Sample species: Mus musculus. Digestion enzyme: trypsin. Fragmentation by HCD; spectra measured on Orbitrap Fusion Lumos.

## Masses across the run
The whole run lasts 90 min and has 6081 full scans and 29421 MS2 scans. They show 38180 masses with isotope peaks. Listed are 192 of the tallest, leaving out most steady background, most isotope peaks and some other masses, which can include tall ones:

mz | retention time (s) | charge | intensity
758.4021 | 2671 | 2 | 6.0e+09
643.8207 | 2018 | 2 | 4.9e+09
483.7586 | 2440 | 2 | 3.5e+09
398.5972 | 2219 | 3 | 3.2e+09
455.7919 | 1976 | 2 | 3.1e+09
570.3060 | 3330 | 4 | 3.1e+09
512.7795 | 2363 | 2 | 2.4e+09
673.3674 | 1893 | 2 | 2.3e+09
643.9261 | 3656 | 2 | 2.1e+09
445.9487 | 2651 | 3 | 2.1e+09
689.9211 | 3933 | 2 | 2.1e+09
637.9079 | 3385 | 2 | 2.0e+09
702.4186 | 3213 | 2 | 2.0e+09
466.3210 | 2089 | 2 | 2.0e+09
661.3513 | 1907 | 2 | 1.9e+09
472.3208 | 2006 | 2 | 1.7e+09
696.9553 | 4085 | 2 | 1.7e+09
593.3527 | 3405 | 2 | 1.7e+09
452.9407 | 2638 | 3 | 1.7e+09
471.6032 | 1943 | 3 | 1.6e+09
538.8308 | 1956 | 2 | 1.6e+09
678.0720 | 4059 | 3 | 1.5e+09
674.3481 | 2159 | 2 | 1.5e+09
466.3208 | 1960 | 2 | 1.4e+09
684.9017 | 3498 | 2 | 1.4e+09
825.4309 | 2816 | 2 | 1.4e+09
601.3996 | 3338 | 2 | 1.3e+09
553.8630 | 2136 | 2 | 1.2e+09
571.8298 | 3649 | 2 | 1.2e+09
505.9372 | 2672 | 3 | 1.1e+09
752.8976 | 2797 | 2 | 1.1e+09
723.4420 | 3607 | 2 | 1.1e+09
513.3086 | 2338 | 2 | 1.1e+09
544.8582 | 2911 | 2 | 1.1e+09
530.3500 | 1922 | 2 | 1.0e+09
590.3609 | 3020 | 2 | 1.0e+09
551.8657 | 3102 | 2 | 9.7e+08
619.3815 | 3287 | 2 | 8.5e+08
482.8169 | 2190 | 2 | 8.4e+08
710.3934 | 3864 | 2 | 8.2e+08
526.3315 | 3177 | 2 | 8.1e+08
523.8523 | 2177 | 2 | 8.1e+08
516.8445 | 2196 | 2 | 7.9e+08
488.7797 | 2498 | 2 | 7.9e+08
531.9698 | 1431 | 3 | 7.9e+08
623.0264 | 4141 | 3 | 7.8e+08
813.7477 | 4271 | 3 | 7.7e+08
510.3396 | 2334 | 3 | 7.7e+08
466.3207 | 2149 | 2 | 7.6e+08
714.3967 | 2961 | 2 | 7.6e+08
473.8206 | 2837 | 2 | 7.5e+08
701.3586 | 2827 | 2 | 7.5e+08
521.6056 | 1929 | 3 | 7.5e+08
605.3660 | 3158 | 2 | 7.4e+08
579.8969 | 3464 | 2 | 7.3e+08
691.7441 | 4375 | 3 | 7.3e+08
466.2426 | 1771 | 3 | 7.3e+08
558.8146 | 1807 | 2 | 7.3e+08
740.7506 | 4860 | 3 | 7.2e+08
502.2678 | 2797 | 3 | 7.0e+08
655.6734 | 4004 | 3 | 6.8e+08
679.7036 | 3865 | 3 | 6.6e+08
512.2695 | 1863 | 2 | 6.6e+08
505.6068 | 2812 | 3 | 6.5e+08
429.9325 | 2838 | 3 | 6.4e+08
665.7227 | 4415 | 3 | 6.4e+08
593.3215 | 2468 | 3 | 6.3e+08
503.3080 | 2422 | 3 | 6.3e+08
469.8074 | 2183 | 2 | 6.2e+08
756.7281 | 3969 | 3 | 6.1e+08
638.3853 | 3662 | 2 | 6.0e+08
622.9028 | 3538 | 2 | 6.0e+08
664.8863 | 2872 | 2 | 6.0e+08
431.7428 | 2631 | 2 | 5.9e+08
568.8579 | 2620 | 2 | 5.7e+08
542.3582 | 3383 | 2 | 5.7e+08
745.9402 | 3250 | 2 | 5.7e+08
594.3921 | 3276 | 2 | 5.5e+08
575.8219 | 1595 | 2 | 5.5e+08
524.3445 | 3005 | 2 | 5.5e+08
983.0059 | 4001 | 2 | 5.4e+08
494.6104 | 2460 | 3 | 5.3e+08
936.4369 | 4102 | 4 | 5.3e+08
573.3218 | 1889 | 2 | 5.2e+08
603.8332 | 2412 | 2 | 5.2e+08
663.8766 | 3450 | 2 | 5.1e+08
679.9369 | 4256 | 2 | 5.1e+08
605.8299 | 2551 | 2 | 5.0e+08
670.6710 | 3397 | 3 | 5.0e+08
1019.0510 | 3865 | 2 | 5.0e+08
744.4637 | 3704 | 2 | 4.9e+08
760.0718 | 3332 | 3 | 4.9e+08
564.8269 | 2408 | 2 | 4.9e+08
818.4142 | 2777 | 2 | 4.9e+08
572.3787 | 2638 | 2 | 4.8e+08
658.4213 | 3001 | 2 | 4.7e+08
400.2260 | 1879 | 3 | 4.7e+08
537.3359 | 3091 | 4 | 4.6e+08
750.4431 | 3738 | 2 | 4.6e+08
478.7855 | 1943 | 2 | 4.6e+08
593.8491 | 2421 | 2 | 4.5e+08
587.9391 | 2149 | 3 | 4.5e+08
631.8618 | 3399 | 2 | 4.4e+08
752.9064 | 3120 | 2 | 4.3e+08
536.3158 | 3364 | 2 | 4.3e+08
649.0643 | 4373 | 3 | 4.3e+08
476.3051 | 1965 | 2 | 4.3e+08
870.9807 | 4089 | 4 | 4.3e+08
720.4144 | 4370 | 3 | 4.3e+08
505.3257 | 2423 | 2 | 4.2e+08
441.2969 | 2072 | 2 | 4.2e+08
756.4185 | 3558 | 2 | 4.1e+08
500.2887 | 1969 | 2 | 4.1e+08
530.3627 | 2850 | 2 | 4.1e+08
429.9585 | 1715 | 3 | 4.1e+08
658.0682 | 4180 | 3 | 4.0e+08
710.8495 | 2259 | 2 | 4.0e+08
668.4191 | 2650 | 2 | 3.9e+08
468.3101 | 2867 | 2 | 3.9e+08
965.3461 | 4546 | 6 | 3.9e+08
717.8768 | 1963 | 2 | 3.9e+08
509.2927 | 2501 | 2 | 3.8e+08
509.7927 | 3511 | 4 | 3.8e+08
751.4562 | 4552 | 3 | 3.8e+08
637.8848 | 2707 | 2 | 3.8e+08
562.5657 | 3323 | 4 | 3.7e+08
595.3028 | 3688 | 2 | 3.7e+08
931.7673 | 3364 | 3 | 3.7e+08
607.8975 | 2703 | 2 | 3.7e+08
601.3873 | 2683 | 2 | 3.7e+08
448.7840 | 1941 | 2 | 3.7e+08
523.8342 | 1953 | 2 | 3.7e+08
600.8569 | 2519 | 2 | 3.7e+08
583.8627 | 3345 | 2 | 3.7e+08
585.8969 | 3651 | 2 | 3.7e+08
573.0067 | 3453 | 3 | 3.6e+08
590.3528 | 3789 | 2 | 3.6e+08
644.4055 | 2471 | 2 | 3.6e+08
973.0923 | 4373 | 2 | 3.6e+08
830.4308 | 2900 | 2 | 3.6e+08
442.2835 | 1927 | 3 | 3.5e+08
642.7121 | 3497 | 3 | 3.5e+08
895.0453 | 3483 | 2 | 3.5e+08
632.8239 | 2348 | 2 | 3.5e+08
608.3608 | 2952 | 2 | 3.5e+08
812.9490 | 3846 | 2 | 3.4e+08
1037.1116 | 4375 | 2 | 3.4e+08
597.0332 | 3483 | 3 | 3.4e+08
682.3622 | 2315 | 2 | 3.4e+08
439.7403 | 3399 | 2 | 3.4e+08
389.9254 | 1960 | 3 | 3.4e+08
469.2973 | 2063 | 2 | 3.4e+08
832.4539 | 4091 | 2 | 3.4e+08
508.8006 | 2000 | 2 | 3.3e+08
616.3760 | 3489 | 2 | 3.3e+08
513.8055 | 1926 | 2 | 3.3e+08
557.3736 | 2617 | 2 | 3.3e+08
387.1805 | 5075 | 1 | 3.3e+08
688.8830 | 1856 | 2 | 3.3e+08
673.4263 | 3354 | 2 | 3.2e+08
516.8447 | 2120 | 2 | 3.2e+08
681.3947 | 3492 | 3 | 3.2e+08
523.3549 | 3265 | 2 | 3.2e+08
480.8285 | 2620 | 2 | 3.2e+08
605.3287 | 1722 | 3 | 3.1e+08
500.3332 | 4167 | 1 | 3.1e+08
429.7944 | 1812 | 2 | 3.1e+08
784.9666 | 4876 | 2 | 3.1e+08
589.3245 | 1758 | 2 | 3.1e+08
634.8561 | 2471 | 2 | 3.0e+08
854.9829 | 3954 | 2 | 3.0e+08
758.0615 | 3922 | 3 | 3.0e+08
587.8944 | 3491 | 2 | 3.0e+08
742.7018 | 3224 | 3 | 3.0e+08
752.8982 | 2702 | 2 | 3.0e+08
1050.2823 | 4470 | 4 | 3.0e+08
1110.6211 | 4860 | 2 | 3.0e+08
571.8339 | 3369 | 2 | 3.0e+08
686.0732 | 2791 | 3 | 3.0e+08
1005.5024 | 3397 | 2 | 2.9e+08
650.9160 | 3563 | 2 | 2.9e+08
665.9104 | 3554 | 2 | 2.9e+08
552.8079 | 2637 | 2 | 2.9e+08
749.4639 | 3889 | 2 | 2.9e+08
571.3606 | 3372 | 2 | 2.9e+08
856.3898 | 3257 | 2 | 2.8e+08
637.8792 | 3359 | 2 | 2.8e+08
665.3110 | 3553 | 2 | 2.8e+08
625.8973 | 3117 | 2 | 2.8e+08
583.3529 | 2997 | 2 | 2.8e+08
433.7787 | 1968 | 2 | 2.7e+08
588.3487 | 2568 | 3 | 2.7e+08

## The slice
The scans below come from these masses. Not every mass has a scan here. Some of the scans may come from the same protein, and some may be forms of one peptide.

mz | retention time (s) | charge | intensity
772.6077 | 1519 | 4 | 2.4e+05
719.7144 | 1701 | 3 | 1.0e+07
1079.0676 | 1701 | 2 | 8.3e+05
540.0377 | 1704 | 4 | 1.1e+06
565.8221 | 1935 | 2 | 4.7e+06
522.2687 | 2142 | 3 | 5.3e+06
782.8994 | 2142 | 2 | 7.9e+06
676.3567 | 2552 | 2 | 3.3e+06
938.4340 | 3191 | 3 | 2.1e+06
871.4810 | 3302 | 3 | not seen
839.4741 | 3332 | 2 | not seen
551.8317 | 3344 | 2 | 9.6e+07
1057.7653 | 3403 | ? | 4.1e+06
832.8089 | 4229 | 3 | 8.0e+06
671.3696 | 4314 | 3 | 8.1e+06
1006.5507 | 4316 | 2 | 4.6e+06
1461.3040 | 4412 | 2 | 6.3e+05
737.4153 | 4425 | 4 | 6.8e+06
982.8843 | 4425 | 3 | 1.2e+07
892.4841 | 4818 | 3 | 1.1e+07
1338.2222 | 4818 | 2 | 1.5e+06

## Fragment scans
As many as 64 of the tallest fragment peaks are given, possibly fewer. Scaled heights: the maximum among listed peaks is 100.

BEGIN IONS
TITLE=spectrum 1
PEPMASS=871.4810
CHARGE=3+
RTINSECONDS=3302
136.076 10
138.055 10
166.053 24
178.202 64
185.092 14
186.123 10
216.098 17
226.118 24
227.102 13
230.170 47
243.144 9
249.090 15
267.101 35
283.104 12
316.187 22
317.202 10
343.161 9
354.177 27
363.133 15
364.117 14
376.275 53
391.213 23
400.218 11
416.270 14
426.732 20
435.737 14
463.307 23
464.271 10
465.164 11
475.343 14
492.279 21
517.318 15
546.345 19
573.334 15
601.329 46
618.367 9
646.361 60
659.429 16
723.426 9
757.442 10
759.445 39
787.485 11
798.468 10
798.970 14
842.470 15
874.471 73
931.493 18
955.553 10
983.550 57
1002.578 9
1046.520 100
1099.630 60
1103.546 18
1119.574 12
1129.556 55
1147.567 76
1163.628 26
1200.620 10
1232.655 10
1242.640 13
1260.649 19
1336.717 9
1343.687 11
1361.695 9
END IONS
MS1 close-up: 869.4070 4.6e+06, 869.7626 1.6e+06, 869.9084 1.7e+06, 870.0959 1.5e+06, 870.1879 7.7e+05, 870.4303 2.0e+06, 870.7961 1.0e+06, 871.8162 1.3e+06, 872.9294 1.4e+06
Annotated peaks:
| m/z | ion |
|---|---|
| 376.275 | y1 |
| 463.307 | y2 |
| 723.426 | y4 |
| 1163.628 | y8 |
| 464.271 | b2 |
| 601.329 | b3 |
| 400.218 | b5 2+ |
| 435.737 | b6 2+ |
| 983.550 | b7 |
| 492.279 | b7 2+ |
| 1336.717 | b10 |
| 546.345 | y3-CH4SO |
| 659.429 | y4-CH4SO |
| 787.485 | y5-CH4SO |
| 1002.578 | y7-CH4SO |
| 1099.630 | y8-CH4SO |
| 391.213 | b5-H2O 2+ |
| 426.732 | b6-H2O 2+ |
| 573.334 | a3 |
| 955.553 | a7 |
| 354.177 | internal PQQ |
| 230.170 | cleaved tag |
Potential peptides:
  [+229.1629]-FSHPTALPQQLPSQQLM[+15.9949]SK[+229.1629] | 98%
From: La-related protein 1 (Larp1, Q6ZQ58)

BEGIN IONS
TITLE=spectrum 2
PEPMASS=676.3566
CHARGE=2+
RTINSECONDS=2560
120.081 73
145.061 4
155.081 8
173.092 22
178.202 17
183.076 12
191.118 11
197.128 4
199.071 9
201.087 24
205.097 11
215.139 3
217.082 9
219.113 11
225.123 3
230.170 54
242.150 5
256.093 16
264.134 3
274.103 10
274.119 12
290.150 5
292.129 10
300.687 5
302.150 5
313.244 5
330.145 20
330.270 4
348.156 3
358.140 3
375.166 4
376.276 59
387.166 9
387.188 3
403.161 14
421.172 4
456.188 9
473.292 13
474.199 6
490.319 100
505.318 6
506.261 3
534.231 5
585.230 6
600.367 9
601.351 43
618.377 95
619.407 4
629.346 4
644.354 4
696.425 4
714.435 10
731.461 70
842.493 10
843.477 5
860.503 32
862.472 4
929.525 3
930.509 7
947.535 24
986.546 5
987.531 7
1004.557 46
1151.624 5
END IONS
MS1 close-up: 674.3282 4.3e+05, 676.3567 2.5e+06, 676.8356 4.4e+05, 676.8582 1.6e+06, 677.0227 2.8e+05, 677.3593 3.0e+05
Annotated peaks:
| m/z | ion |
|---|---|
| 376.276 | y1 |
| 490.319 | y2 |
| 618.377 | y3 |
| 731.461 | y4 |
| 860.503 | y5 |
| 947.535 | y6 |
| 1004.557 | y7 |
| 1151.624 | y8 |
| 201.087 | b2 |
| 348.156 | b3 |
| 473.292 | y2-NH3 |
| 600.367 | y3-H2O |
| 601.351 | y3-NH3 |
| 714.435 | y4-NH3 |
| 842.493 | y5-H2O |
| 843.477 | y5-NH3 |
| 929.525 | y6-H2O |
| 930.509 | y6-NH3 |
| 986.546 | y7-H2O |
| 987.531 | y7-NH3 |
| 183.076 | b2-H2O |
| 330.145 | b3-H2O |
| 387.166 | b4-H2O |
| 474.199 | b5-H2O |
| 173.092 | a2 |
| 145.061 | internal GS |
| 191.118 | internal AF-CO |
| 199.071 | internal SE-H2O |
| 205.097 | internal FG |
| 217.082 | internal SE |
| 219.113 | internal AF |
| 242.150 | internal LQ |
| 256.093 | internal GSE-H2O |
| 274.103 | internal GSE |
| 274.119 | internal FGS-H2O |
| 292.129 | internal FGS |
| 387.188 | internal GSEL |
| 421.172 | internal FGSE |
| 120.081 | imm. F |
| 230.170 | cleaved tag |
Potential peptides:
  EAFGSELQNK[+229.1629] | 99%
From: Nondiscriminating glutamyl-tRNA synthetase EARS2, mitochondrial (Ears2, Q9CXJ1)

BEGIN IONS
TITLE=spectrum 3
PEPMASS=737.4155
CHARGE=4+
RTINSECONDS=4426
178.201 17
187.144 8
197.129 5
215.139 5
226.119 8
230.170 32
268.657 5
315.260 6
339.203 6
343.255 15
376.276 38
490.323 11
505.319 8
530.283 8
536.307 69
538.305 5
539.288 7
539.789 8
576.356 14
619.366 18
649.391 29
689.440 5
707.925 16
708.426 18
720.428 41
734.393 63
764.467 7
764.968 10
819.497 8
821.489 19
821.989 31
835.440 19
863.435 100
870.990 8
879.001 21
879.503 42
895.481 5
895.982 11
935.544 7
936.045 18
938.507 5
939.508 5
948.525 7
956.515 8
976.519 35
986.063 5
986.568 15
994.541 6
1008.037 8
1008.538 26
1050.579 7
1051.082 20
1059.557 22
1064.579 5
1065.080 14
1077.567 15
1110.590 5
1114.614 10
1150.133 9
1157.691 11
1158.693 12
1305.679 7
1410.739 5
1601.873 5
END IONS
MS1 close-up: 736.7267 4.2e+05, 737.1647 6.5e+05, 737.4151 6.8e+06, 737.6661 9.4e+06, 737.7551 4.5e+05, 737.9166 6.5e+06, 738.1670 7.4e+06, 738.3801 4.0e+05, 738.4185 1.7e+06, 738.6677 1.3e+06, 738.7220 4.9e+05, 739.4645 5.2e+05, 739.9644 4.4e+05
Annotated peaks:
| m/z | ion |
|---|---|
| 376.276 | y1 |
| 536.307 | y2 |
| 268.657 | y2 2+ |
| 649.391 | y3 |
| 720.428 | y4 |
| 819.497 | y5 |
| 1157.691 | y8 |
| 707.925 | y10 2+ |
| 764.467 | y11 2+ |
| 821.489 | y12 2+ |
| 879.001 | y13 2+ |
| 935.544 | y14 2+ |
| 986.063 | y15 2+ |
| 343.255 | b1 |
| 490.323 | b2 |
| 619.366 | b3 |
| 734.393 | b4 |
| 863.435 | b5 |
| 976.519 | b6 |
| 1077.567 | b7 |
| 1305.679 | b9 |
| 895.481 | b13 2+ |
| 1008.037 | b15 2+ |
| 1064.579 | b16 2+ |
| 1059.557 | b7-H2O |
| 315.260 | a1 |
| 835.440 | a5 |
| 948.525 | a6 |
| 187.144 | internal LT-CO |
| 197.129 | internal LT-H2O |
| 215.139 | internal LT |
| 226.119 | internal PQ |
| 339.203 | internal PQL |
| 230.170 | cleaved tag |
| 708.426 | y10 2+ isotope |
| 764.968 | y11 2+ isotope |
| 821.989 | y12 2+ isotope |
| 879.503 | y13 2+ isotope |
| 1158.693 | y8 isotope |
Potential peptides:
  [+229.1629]-LFEDELTLDNLTRPQLVALC[+57.0215]K[+229.1629] | 99%
From: Mitochondrial proton/calcium exchanger protein (Letm1, Q9Z2I0)

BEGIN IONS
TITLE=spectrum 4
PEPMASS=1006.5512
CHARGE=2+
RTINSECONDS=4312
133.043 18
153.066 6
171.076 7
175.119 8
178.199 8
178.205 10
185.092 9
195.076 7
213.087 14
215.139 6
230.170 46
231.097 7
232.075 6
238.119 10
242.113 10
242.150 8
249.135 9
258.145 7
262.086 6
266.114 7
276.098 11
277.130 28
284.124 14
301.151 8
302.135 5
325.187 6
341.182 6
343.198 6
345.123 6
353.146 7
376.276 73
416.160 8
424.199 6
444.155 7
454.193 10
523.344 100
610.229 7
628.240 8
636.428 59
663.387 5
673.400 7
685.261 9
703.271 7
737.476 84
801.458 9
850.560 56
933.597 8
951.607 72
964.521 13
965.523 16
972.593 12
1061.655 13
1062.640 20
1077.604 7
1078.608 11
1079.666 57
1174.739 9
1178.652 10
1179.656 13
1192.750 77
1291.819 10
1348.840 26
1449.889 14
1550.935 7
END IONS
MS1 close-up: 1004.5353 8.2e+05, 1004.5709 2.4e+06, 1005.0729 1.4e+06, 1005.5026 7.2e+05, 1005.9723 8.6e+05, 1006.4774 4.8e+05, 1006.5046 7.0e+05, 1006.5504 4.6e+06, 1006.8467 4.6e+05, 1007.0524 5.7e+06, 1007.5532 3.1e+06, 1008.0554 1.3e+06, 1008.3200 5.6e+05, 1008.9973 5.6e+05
Annotated peaks:
| m/z | ion |
|---|---|
| 376.276 | y1 |
| 523.344 | y2 |
| 636.428 | y3 |
| 737.476 | y4 |
| 850.560 | y5 |
| 951.607 | y6 |
| 1079.666 | y7 |
| 1192.750 | y8 |
| 1291.819 | y9 |
| 1348.840 | y10 |
| 1449.889 | y11 |
| 1550.935 | y12 |
| 231.097 | b2 |
| 302.135 | b3 |
| 933.597 | y6-H2O |
| 1061.655 | y7-H2O |
| 1062.640 | y7-NH3 |
| 1174.739 | y8-H2O |
| 213.087 | b2-H2O |
| 284.124 | b3-H2O |
| 444.155 | b4-H2O |
| 703.271 | b7-H2O |
| 215.139 | internal TL |
| 232.075 | internal AC[+57.0215] |
| 242.150 | internal LQ |
| 258.145 | internal TGV |
| 262.086 | internal C[+57.0215]T |
| 325.187 | internal LQT-H2O |
| 343.198 | internal LQT |
| 133.043 | imm. C(cam) |
| 230.170 | cleaved tag |
Potential peptides:
  ETAC[+57.0215]TTGVLQTLTLFK[+229.1629] | 99%
From: Aspartyl aminopeptidase (Dnpep, Q9Z2W0)

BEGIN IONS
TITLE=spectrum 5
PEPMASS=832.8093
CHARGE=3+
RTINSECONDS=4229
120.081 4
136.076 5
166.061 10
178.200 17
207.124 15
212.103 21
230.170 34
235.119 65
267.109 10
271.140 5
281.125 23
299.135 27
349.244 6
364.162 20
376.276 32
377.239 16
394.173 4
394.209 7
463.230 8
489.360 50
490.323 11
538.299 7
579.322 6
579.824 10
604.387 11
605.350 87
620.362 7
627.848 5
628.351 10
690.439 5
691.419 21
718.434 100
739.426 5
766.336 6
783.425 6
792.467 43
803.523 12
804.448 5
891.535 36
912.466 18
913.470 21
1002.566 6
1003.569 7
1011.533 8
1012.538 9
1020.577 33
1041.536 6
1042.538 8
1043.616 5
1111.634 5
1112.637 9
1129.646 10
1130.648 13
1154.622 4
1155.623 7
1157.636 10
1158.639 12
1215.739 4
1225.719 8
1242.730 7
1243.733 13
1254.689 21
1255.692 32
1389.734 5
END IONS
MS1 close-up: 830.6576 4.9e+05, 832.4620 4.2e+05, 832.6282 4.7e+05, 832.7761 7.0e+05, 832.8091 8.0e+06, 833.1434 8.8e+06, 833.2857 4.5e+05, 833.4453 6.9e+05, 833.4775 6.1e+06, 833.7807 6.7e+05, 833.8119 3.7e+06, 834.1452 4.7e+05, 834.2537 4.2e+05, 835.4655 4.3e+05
Annotated peaks:
| m/z | ion |
|---|---|
| 376.276 | y1 |
| 489.360 | y2 |
| 604.387 | y3 |
| 691.419 | y4 |
| 792.467 | y5 |
| 891.535 | y6 |
| 1020.577 | y7 |
| 1157.636 | y8 |
| 579.322 | y8 2+ |
| 1254.689 | y9 |
| 627.848 | y9 2+ |
| 377.239 | b1 |
| 490.323 | b2 |
| 605.350 | b3 |
| 718.434 | b4 |
| 1129.646 | b8 |
| 1242.730 | b9 |
| 1002.566 | y7-H2O |
| 1111.634 | b8-H2O |
| 349.244 | a1 |
| 690.439 | a4 |
| 207.124 | internal PH-CO |
| 212.103 | internal PN |
| 235.119 | internal PH |
| 267.109 | internal HE |
| 281.125 | internal PNS-H2O |
| 299.135 | internal PNS |
| 364.162 | internal PHE |
| 463.230 | internal PHEV |
| 120.081 | imm. F |
| 230.170 | cleaved tag |
| 1003.569 | y7-H2O isotope |
| 1130.648 | b8 isotope |
| 1158.639 | y8 isotope |
| 1255.692 | y9 isotope |
Potential peptides:
  [+229.1629]-FIDLIPNSLPHEVTSDIK[+229.1629] | 99%
From: Cytochrome P450 2C37 (Cyp2c37, P56654)
Apparently also in the isolation window: [+229.1629]-GVSFYEVPPHLFAVADTVYR, 3+, precursor 832.78. Ions: y4 538.299, b4 620.362, b5 783.425, b6 912.466, b7 1011.533, y9 1041.536, y10 1154.622

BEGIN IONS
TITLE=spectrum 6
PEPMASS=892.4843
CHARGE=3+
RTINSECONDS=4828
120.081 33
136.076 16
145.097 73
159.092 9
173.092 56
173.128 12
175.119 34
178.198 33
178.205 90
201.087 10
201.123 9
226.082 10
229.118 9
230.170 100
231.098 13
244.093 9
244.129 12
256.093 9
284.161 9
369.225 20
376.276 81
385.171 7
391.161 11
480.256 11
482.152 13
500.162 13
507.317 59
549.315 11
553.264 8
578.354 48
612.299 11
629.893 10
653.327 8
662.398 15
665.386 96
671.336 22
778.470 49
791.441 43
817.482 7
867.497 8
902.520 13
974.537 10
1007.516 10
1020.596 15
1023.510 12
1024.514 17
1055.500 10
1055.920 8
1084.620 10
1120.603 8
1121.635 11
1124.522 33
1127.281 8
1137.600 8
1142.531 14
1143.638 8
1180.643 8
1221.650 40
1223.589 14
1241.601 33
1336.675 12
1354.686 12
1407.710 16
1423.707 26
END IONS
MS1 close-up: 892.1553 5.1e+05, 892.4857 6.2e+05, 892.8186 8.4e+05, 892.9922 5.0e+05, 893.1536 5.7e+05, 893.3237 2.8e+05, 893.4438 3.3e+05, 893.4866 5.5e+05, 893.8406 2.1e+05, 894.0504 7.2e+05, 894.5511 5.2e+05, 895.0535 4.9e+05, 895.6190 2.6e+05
Annotated peaks:
| m/z | ion |
|---|---|
| 376.276 | y1 |
| 507.317 | y2 |
| 578.354 | y3 |
| 665.386 | y4 |
| 778.470 | y5 |
| 1020.596 | y7 |
| 1121.635 | y8 |
| 671.336 | b7 |
| 1055.500 | b11 |
| 1142.531 | b12 |
| 1241.601 | b13 |
| 1354.686 | b14 |
| 553.264 | b6-NH3 |
| 653.327 | b7-H2O |
| 1124.522 | b12-H2O |
| 1223.589 | b13-H2O |
| 1336.675 | b14-H2O |
| 1423.707 | b15-H2O |
| 385.171 | internal PTGE |
| 230.170 | cleaved tag |
Potential peptides:
  LGPSQSTPTGESVISITELISAMK[+229.1629] | 99%
From: Mitochondrial proton/calcium exchanger protein (Letm1, Q9Z2I0)

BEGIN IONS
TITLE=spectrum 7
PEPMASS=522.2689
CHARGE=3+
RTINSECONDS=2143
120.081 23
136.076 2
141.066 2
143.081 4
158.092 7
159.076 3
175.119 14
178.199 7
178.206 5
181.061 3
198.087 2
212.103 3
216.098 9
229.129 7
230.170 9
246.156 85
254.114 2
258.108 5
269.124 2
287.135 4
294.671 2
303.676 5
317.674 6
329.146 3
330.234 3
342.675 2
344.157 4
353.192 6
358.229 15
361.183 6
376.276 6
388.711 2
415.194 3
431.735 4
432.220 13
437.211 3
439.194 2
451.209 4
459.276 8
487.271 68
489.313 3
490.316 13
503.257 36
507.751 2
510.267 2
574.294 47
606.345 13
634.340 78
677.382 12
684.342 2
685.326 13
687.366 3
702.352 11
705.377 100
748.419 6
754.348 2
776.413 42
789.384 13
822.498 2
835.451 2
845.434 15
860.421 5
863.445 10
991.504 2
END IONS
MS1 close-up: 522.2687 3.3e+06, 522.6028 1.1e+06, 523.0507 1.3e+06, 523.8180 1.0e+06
Annotated peaks:
| m/z | ion |
|---|---|
| 175.119 | y1 |
| 246.156 | y2 |
| 361.183 | y3 |
| 432.220 | y4 |
| 503.257 | y5 |
| 574.294 | y6 |
| 702.352 | y7 |
| 789.384 | y8 |
| 860.421 | y9 |
| 358.229 | b1 |
| 487.271 | b2 |
| 634.340 | b3 |
| 705.377 | b4 |
| 776.413 | b5 |
| 863.445 | b6 |
| 991.504 | b7 |
| 158.092 | y1-NH3 |
| 229.129 | y2-NH3 |
| 344.157 | y3-NH3 |
| 415.194 | y4-NH3 |
| 684.342 | y7-H2O |
| 685.326 | y7-NH3 |
| 342.675 | y7-H2O 2+ |
| 687.366 | b4-H2O |
| 845.434 | b6-H2O |
| 330.234 | a1 |
| 459.276 | a2 |
| 606.345 | a3 |
| 677.382 | a4 |
| 748.419 | a5 |
| 835.451 | a6 |
| 141.066 | internal AS-H2O |
| 143.081 | internal AA |
| 159.076 | internal AS |
| 198.087 | internal SQ-H2O |
| 216.098 | internal SQ |
| 258.108 | internal AAD |
| 269.124 | internal ASQ-H2O |
| 287.135 | internal ASQ |
| 329.146 | internal AAAD |
| 120.081 | imm. F |
| 230.170 | cleaved tag |
Potential peptides:
  [+229.1629]-QEFAASQAAADAR | 99%
From: Mitochondrial import inner membrane translocase subunit TIM16 (Pam16, Q9CQV1)

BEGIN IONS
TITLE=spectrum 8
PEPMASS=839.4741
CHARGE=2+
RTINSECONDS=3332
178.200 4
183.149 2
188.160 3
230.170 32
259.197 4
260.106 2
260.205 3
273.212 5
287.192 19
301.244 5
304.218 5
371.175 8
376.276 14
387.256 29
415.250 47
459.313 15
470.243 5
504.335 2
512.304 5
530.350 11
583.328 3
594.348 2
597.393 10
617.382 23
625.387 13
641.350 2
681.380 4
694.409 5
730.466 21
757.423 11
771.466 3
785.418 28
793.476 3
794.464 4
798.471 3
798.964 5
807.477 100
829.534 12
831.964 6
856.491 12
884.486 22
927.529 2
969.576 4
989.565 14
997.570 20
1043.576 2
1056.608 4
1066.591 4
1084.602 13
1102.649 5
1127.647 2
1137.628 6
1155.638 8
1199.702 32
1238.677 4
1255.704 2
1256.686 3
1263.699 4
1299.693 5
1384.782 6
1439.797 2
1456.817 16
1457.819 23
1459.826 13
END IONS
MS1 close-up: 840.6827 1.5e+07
Annotated peaks:
| m/z | ion |
|---|---|
| 376.276 | y1 |
| 594.348 | y3 |
| 681.380 | y4 |
| 794.464 | y5 |
| 1263.699 | y9 |
| 287.192 | b1 |
| 415.250 | b2 |
| 512.304 | b3 |
| 625.387 | b4 |
| 785.418 | b5 |
| 884.486 | b6 |
| 997.570 | b7 |
| 1084.602 | b8 |
| 1155.638 | b9 |
| 459.313 | y2-CH4SO |
| 530.350 | y3-CH4SO |
| 617.382 | y4-CH4SO |
| 730.466 | y5-CH4SO |
| 829.534 | y6-CH4SO |
| 989.565 | y7-CH4SO |
| 1102.649 | y8-CH4SO |
| 1199.702 | y9-CH4SO |
| 1066.591 | b8-H2O |
| 1137.628 | b9-H2O |
| 1238.677 | b10-CH4SO |
| 259.197 | a1 |
| 387.256 | a2 |
| 597.393 | a4 |
| 757.423 | a5 |
| 856.491 | a6 |
| 969.576 | a7 |
| 1056.608 | a8 |
| 1127.647 | a9 |
| 807.477 | prec-CH4SO 2+ |
| 371.175 | internal PLC[+57.0215] |
| 470.243 | internal PLC[+57.0215]V |
| 583.328 | internal PLC[+57.0215]VL |
| 230.170 | cleaved tag |
Potential peptides:
  [+229.1629]-GQPLC[+57.0215]VLSAM[+15.9949]K[+229.1629] | 99%
From: Pyruvate carboxylase, mitochondrial (Pc, Q05920)

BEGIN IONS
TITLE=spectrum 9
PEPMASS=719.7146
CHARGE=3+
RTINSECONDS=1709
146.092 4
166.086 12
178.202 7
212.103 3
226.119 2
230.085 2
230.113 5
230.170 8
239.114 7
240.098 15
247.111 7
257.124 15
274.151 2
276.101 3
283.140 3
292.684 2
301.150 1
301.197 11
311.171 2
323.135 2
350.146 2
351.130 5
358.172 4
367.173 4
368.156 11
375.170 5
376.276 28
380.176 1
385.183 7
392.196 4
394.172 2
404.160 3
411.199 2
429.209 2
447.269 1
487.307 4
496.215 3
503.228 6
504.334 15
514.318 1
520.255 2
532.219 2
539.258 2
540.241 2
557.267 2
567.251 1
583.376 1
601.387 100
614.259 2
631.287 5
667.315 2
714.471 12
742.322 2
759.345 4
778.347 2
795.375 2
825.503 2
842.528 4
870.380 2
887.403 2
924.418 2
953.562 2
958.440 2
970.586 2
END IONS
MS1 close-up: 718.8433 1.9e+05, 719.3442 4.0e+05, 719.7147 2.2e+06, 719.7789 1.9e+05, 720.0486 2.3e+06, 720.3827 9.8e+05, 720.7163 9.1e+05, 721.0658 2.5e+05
Annotated peaks:
| m/z | ion |
|---|---|
| 376.276 | y1 |
| 504.334 | y2 |
| 601.387 | y3 |
| 301.197 | y3 2+ |
| 714.471 | y4 |
| 842.528 | y5 |
| 970.586 | y6 |
| 247.111 | b2 |
| 375.170 | b3 |
| 503.228 | b4 |
| 631.287 | b5 |
| 759.345 | b6 |
| 887.403 | b7 |
| 958.440 | b8 |
| 487.307 | y2-NH3 |
| 583.376 | y3-H2O |
| 292.684 | y3-NH3 2+ |
| 825.503 | y5-NH3 |
| 953.562 | y6-NH3 |
| 311.171 | b3-CH4SO |
| 614.259 | b5-NH3 |
| 742.322 | b6-NH3 |
| 870.380 | b7-NH3 |
| 212.103 | internal TQ-H2O |
| 226.119 | internal PQ |
| 230.113 | internal TQ |
| 257.124 | internal QQ |
| 276.101 | internal M[+15.9949]Q |
| 283.140 | internal QAT-H2O |
| 301.150 | internal QAT |
| 358.172 | internal TQQ |
| 385.183 | internal QQQ |
| 404.160 | internal M[+15.9949]QQ |
| 429.209 | internal QQAT |
| 532.219 | internal M[+15.9949]QQQ |
| 230.170 | cleaved tag |
Potential peptides:
  VM[+15.9949]QQQQQATQQQLPQK[+229.1629] | 99%
From: Splicing factor 3A subunit 1 (Sf3a1, Q8K4Z5)

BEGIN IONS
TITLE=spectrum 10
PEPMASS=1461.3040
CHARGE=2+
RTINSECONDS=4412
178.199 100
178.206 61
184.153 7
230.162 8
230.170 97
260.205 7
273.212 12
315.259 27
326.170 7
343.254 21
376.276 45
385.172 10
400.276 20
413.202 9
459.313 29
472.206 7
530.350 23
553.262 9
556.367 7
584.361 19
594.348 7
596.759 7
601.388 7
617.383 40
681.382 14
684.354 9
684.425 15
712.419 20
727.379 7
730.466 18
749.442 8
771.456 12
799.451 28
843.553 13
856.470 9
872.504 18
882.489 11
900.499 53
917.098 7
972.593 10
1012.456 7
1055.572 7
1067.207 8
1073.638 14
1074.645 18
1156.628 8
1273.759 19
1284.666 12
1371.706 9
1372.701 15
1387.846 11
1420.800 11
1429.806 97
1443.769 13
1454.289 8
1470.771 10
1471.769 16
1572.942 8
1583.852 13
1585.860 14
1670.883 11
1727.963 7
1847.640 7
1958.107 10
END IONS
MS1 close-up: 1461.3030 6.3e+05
Annotated peaks:
| m/z | ion |
|---|---|
| 376.276 | y1 |
| 594.348 | y3 |
| 681.382 | y4 |
| 343.254 | b1 |
| 400.276 | b2 |
| 584.361 | b4 |
| 712.419 | b5 |
| 799.451 | b6 |
| 900.499 | b7 |
| 1284.666 | b11 |
| 1371.706 | b12 |
| 1470.771 | b13 |
| 1583.852 | b14 |
| 1670.883 | b15 |
| 459.313 | y2-CH4SO |
| 530.350 | y3-CH4SO |
| 617.383 | y4-CH4SO |
| 730.466 | y5-CH4SO |
| 843.553 | y6-CH4SO |
| 972.593 | y7-CH4SO |
| 1073.638 | y8-CH4SO |
| 1273.759 | y10-CH4SO |
| 1572.942 | y13-CH4SO |
| 882.489 | b7-H2O |
| 315.259 | a1 |
| 556.367 | a4 |
| 684.425 | a5 |
| 771.456 | a6 |
| 872.504 | a7 |
| 385.172 | internal PTGE |
| 472.206 | internal PTGES |
| 230.170 | cleaved tag |
| 1074.645 | y8-CH4SO isotope |
| 1372.701 | b12 isotope |
| 1471.769 | b13 isotope |
Potential peptides:
  [+229.1629]-LGPSQSTPTGESVISITELISAM[+15.9949]K[+229.1629] picked at isotope +1 | 99%
From: Mitochondrial proton/calcium exchanger protein (Letm1, Q9Z2I0)

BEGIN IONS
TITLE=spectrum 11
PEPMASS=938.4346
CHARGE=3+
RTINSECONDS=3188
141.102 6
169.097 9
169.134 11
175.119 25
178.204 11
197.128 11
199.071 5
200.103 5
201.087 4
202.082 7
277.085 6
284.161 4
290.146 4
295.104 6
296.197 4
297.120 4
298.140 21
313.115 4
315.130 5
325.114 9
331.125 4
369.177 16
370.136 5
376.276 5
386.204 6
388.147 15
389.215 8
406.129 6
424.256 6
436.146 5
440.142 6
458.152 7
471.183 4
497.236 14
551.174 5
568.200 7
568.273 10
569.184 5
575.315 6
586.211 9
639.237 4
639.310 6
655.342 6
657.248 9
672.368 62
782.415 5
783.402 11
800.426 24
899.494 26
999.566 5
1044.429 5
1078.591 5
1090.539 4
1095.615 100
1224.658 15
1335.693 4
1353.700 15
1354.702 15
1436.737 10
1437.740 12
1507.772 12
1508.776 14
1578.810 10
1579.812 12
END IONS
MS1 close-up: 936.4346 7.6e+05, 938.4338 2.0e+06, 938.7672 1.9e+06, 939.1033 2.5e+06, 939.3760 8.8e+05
Annotated peaks:
| m/z | ion |
|---|---|
| 175.119 | y1 |
| 290.146 | y2 |
| 389.215 | y3 |
| 575.315 | y5 |
| 672.368 | y6 |
| 800.426 | y7 |
| 899.494 | y8 |
| 1095.615 | y10 |
| 1224.658 | y11 |
| 1353.700 | y12 |
| 331.125 | b3 |
| 388.147 | b4 |
| 655.342 | y6-NH3 |
| 782.415 | y7-H2O |
| 783.402 | y7-NH3 |
| 1078.591 | y10-NH3 |
| 1335.693 | y12-H2O |
| 1436.737 | y13-CH4SO |
| 1507.772 | y14-CH4SO |
| 1578.810 | y15-CH4SO |
| 199.071 | b2-H2O |
| 313.115 | b3-H2O |
| 370.136 | b4-H2O |
| 471.183 | b5-H2O |
| 586.211 | b6-H2O |
| 657.248 | b7-H2O |
| 141.102 | internal AP-CO |
| 169.097 | internal AP |
| 169.134 | internal PV-CO |
| 197.128 | internal PV |
| 200.103 | internal AQ |
| 201.087 | internal AE |
| 202.082 | internal SN |
| 277.085 | internal M[+15.9949]E |
| 284.161 | internal PSV |
| 296.197 | internal PVV |
| 298.140 | internal PAE |
| 369.177 | internal APAE |
| 406.129 | internal M[+15.9949]EE |
| 424.256 | internal PVVQ |
| 497.236 | internal PAEAQ |
| 568.273 | internal PAEAQA |
| 1354.702 | y12 isotope |
| 1437.740 | y13-CH4SO isotope |
| 1508.776 | y14-CH4SO isotope |
| 1579.812 | y15-CH4SO isotope |
Potential peptides:
  [+42.0106]-SSNGTDAPAEAQAAM[+15.9949]EEPVVQPSVVDR | 90%
From: Perilipin-3 (Plin3, Q9DBG5)

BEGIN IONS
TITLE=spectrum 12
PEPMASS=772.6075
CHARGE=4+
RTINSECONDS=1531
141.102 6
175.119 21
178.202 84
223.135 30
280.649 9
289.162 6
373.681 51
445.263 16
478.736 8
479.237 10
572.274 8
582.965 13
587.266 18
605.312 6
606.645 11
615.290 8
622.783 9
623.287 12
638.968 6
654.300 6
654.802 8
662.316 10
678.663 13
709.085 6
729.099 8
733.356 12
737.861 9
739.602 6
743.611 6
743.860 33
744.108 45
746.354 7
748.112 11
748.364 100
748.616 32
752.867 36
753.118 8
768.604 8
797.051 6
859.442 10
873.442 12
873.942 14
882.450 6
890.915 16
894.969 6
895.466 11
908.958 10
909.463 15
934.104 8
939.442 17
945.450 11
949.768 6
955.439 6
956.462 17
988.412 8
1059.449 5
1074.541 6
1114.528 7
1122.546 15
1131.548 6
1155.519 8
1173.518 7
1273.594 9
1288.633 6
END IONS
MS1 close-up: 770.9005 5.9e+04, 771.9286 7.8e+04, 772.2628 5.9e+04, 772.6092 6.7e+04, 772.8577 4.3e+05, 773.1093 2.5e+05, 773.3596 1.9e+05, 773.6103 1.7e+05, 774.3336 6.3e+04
Annotated peaks:
| m/z | ion |
|---|---|
| 175.119 | y1 |
| 445.263 | y4 |
| 223.135 | y4 2+ |
| 280.649 | y5 2+ |
| 746.354 | y7 |
| 373.681 | y7 2+ |
| 1173.518 | y12 |
| 587.266 | y12 2+ |
| 622.783 | y13 2+ |
| 890.915 | y19 2+ |
| 678.663 | y21 3+ |
| 654.300 | b9 2+ |
| 572.274 | b14 3+ |
| 615.290 | b15 3+ |
| 638.968 | b16 3+ |
| 988.412 | y10-NH3 |
| 1059.449 | y11-NH3 |
| 1155.519 | y12-H2O |
| 956.462 | b7-H3PO4 |
| 478.736 | b7-H3PO4 2+ |
| 605.312 | b9-H3PO4 2+ |
| 873.442 | b15-H3PO4 2+ |
| 908.958 | b16-H3PO4 2+ |
| 1122.546 | b21-H3PO4 2+ |
| 748.112 | prec-H3PO4 4+ |
| 623.287 | y13 2+ isotope |
| 654.802 | b9 2+ isotope |
| 873.942 | b15-H3PO4 2+ isotope |
| 909.463 | b16-H3PO4 2+ isotope |
Potential peptides:
  [+229.1629]-DGAERES[+79.9663]PRPPAAAEAPAGSDGEDGGRR | 75%
From: La-related protein 1 (Larp1, Q6ZQ58), if the peptide is right

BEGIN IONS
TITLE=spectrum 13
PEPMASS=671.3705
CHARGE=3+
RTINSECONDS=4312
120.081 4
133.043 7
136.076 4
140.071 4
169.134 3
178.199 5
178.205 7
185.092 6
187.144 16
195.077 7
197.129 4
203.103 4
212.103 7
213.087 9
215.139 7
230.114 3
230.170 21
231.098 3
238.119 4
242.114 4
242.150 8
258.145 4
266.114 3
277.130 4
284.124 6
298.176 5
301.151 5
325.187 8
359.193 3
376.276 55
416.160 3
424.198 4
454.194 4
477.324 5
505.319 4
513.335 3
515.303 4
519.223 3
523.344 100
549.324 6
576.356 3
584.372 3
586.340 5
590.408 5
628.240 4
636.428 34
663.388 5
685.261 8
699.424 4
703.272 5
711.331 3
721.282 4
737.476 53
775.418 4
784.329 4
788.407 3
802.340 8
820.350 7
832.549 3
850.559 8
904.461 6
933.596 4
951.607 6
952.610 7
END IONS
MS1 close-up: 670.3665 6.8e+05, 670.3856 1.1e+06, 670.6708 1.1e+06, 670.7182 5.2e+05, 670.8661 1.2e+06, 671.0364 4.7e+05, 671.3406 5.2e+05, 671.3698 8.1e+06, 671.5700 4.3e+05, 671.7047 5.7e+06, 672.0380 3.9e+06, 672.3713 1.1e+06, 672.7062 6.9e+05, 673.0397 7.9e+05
Same neutral mass as scan 4, at another charge and at about the same time. The peaks in common include that scan's b2, y1, y2, y3, y4, y5 and y6.
Annotated peaks:
| m/z | ion |
|---|---|
| 376.276 | y1 |
| 523.344 | y2 |
| 636.428 | y3 |
| 737.476 | y4 |
| 850.559 | y5 |
| 951.607 | y6 |
| 231.098 | b2 |
| 721.282 | b7 |
| 820.350 | b8 |
| 832.549 | y5-H2O |
| 933.596 | y6-H2O |
| 213.087 | b2-H2O |
| 284.124 | b3-H2O |
| 703.272 | b7-H2O |
| 802.340 | b8-H2O |
| 203.103 | a2 |
| 187.144 | internal TL-CO |
| 197.129 | internal TL-H2O |
| 212.103 | internal QT-H2O |
| 215.139 | internal TL |
| 230.114 | internal QT |
| 242.150 | internal LQ |
| 258.145 | internal TGV |
| 359.193 | internal TTGV |
| 120.081 | imm. F |
| 133.043 | imm. C(cam) |
| 230.170 | cleaved tag |
Potential peptides:
  ETAC[+57.0215]TTGVLQTLTLFK[+229.1629] | 99%
From: Aspartyl aminopeptidase (Dnpep, Q9Z2W0)

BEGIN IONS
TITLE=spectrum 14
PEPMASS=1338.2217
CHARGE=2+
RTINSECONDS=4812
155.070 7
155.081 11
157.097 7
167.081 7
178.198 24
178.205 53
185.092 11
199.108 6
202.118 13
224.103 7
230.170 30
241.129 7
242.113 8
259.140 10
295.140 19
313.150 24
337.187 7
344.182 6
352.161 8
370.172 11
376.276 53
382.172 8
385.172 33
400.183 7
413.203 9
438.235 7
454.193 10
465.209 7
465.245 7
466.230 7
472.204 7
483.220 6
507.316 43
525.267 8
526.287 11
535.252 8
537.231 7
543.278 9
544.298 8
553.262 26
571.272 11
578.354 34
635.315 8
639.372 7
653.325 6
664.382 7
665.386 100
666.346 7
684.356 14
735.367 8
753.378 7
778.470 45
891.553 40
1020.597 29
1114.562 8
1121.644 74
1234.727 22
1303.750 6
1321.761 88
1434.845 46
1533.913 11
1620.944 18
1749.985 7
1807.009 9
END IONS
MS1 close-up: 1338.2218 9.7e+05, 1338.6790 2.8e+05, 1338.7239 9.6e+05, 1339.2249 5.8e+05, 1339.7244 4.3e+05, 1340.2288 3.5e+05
The same neutral mass as scan 6, in a different charge state and at about the same time. The peaks in common include scan 6's y1, y2, y3, y4, y5, y7 and y8.
Annotated peaks:
| m/z | ion |
|---|---|
| 376.276 | y1 |
| 507.316 | y2 |
| 578.354 | y3 |
| 665.386 | y4 |
| 778.470 | y5 |
| 891.553 | y6 |
| 1020.597 | y7 |
| 1121.644 | y8 |
| 1234.727 | y9 |
| 1321.761 | y10 |
| 1434.845 | y11 |
| 1533.913 | y12 |
| 1620.944 | y13 |
| 1749.985 | y14 |
| 1807.009 | y15 |
| 1303.750 | y10-H2O |
| 337.187 | b4-H2O |
| 465.245 | b5-H2O |
| 466.230 | b5-NH3 |
| 553.262 | b6-NH3 |
| 653.325 | b7-H2O |
| 155.081 | internal GP |
| 157.097 | internal PS-CO |
| 167.081 | internal PS-H2O |
| 185.092 | internal PS |
| 199.108 | internal TP |
| 224.103 | internal GPS-H2O |
| 242.113 | internal GPS |
| 295.140 | internal PSQ-H2O |
| 313.150 | internal PSQ |
| 344.182 | internal ITE |
| 370.172 | internal GPSQ |
| 385.172 | internal PTGE |
| 400.183 | internal PSQS |
| 472.204 | internal PTGES |
| 571.272 | internal PTGESV |
| 230.170 | cleaved tag |
Potential peptides:
  LGPSQSTPTGESVISITELISAMK[+229.1629] | 99%
From: Mitochondrial proton/calcium exchanger protein (Letm1, Q9Z2I0)

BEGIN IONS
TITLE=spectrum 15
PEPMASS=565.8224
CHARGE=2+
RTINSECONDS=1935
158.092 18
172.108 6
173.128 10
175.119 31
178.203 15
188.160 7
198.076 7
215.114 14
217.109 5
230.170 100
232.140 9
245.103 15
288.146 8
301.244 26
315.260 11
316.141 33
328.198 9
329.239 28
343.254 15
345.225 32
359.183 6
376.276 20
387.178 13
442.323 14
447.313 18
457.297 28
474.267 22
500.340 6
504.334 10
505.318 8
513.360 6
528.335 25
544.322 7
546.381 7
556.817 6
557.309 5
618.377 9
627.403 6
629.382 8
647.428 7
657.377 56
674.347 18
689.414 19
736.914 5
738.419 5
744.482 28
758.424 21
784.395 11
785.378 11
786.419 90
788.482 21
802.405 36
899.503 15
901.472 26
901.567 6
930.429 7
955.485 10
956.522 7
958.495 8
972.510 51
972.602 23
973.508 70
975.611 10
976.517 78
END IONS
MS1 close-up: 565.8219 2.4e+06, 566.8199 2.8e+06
Annotated peaks:
| m/z | ion |
|---|---|
| 175.119 | y1 |
| 232.140 | y2 |
| 345.225 | y3 |
| 474.267 | y4 |
| 674.347 | y6 |
| 802.405 | y7 |
| 329.239 | b1 |
| 457.297 | b2 |
| 528.335 | b3 |
| 657.377 | b4 |
| 786.419 | b5 |
| 899.503 | b6 |
| 956.522 | b7 |
| 158.092 | y1-NH3 |
| 215.114 | y2-NH3 |
| 328.198 | y3-NH3 |
| 784.395 | y7-H2O |
| 785.378 | y7-NH3 |
| 301.244 | a1 |
| 500.340 | a3 |
| 629.382 | a4 |
| 758.424 | a5 |
| 556.817 | prec-H2O 2+ |
| 557.309 | prec-NH3 2+ |
| 230.170 | cleaved tag |
Potential peptides:
  [+229.1629]-VQAEELGR | 99%
From: Inositol hexakisphosphate and diphosphoinositol-pentakisphosphate kinase 1 (Ppip5k1, A2ARP1) (or a close relative)

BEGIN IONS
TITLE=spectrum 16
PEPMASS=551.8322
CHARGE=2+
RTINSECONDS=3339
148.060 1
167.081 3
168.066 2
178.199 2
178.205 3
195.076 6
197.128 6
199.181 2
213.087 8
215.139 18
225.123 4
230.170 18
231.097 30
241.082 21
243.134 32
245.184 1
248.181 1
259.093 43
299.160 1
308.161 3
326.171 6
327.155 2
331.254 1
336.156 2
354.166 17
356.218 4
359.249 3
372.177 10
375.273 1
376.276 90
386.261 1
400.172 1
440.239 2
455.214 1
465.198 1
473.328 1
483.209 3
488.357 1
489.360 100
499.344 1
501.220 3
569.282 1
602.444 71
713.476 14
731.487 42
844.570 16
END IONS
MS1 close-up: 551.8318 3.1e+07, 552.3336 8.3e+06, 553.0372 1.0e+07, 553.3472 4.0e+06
Annotated peaks:
| m/z | ion |
|---|---|
| 376.276 | y1 |
| 489.360 | y2 |
| 602.444 | y3 |
| 731.487 | y4 |
| 844.570 | y5 |
| 259.093 | b2 |
| 372.177 | b3 |
| 501.220 | b4 |
| 359.249 | y1-NH3 |
| 713.476 | y4-H2O |
| 241.082 | b2-H2O |
| 354.166 | b3-H2O |
| 483.209 | b4-H2O |
| 231.097 | a2 |
| 215.139 | internal EL-CO |
| 225.123 | internal EL-H2O |
| 243.134 | internal EL |
| 356.218 | internal LEL |
| 230.170 | cleaved tag |
Potential peptides:
  EELELLK[+229.1629] | 99%
From: Mitochondrial proton/calcium exchanger protein (Letm1, Q9Z2I0)

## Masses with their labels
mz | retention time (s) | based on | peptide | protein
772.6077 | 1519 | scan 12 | [+229.1629]-DGAERES[+79.9663]PRPPAAAEAPAGSDGEDGGRR (uncertain) | Larp1, if the peptide is right
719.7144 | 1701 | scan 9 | VM[+15.9949]QQQQQATQQQLPQK[+229.1629] | Sf3a1
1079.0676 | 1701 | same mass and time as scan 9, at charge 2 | VM[+15.9949]QQQQQATQQQLPQK[+229.1629] | Sf3a1
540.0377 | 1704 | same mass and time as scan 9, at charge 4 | VM[+15.9949]QQQQQATQQQLPQK[+229.1629] | Sf3a1
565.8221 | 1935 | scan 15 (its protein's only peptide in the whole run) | [+229.1629]-VQAEELGR | Ppip5k1 (or a close relative) (rests on one peptide)
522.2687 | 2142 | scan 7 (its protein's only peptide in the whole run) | [+229.1629]-QEFAASQAAADAR | Pam16 (rests on one peptide)
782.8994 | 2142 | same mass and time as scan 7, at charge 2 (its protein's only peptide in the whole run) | [+229.1629]-QEFAASQAAADAR | Pam16 (rests on one peptide)
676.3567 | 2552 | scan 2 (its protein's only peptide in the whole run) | EAFGSELQNK[+229.1629] | Ears2 (rests on one peptide)
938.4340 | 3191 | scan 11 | [+42.0106]-SSNGTDAPAEAQAAM[+15.9949]EEPVVQPSVVDR | Plin3
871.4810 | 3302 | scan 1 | [+229.1629]-FSHPTALPQQLPSQQLM[+15.9949]SK[+229.1629] | Larp1
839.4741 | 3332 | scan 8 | [+229.1629]-GQPLC[+57.0215]VLSAM[+15.9949]K[+229.1629] | Pc
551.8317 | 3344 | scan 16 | EELELLK[+229.1629] | Letm1
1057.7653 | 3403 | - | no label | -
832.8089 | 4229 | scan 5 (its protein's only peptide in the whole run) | [+229.1629]-FIDLIPNSLPHEVTSDIK[+229.1629] | Cyp2c37 (rests on one peptide)
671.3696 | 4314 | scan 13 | ETAC[+57.0215]TTGVLQTLTLFK[+229.1629] | Dnpep
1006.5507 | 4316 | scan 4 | ETAC[+57.0215]TTGVLQTLTLFK[+229.1629] | Dnpep
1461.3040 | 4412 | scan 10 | [+229.1629]-LGPSQSTPTGESVISITELISAM[+15.9949]K[+229.1629] picked at isotope +1 | Letm1
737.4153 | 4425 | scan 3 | [+229.1629]-LFEDELTLDNLTRPQLVALC[+57.0215]K[+229.1629] | Letm1
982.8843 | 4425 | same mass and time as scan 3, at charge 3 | [+229.1629]-LFEDELTLDNLTRPQLVALC[+57.0215]K[+229.1629] | Letm1
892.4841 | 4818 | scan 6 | LGPSQSTPTGESVISITELISAMK[+229.1629] | Letm1
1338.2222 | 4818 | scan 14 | LGPSQSTPTGESVISITELISAMK[+229.1629] | Letm1

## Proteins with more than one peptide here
- Scans 3, 6, 10, 14 and 16: 3 peptides of Mitochondrial proton/calcium exchanger protein (Letm1, Q9Z2I0). These scans cover residues 310-330, 566-572 and 634-657 of its 738 residues.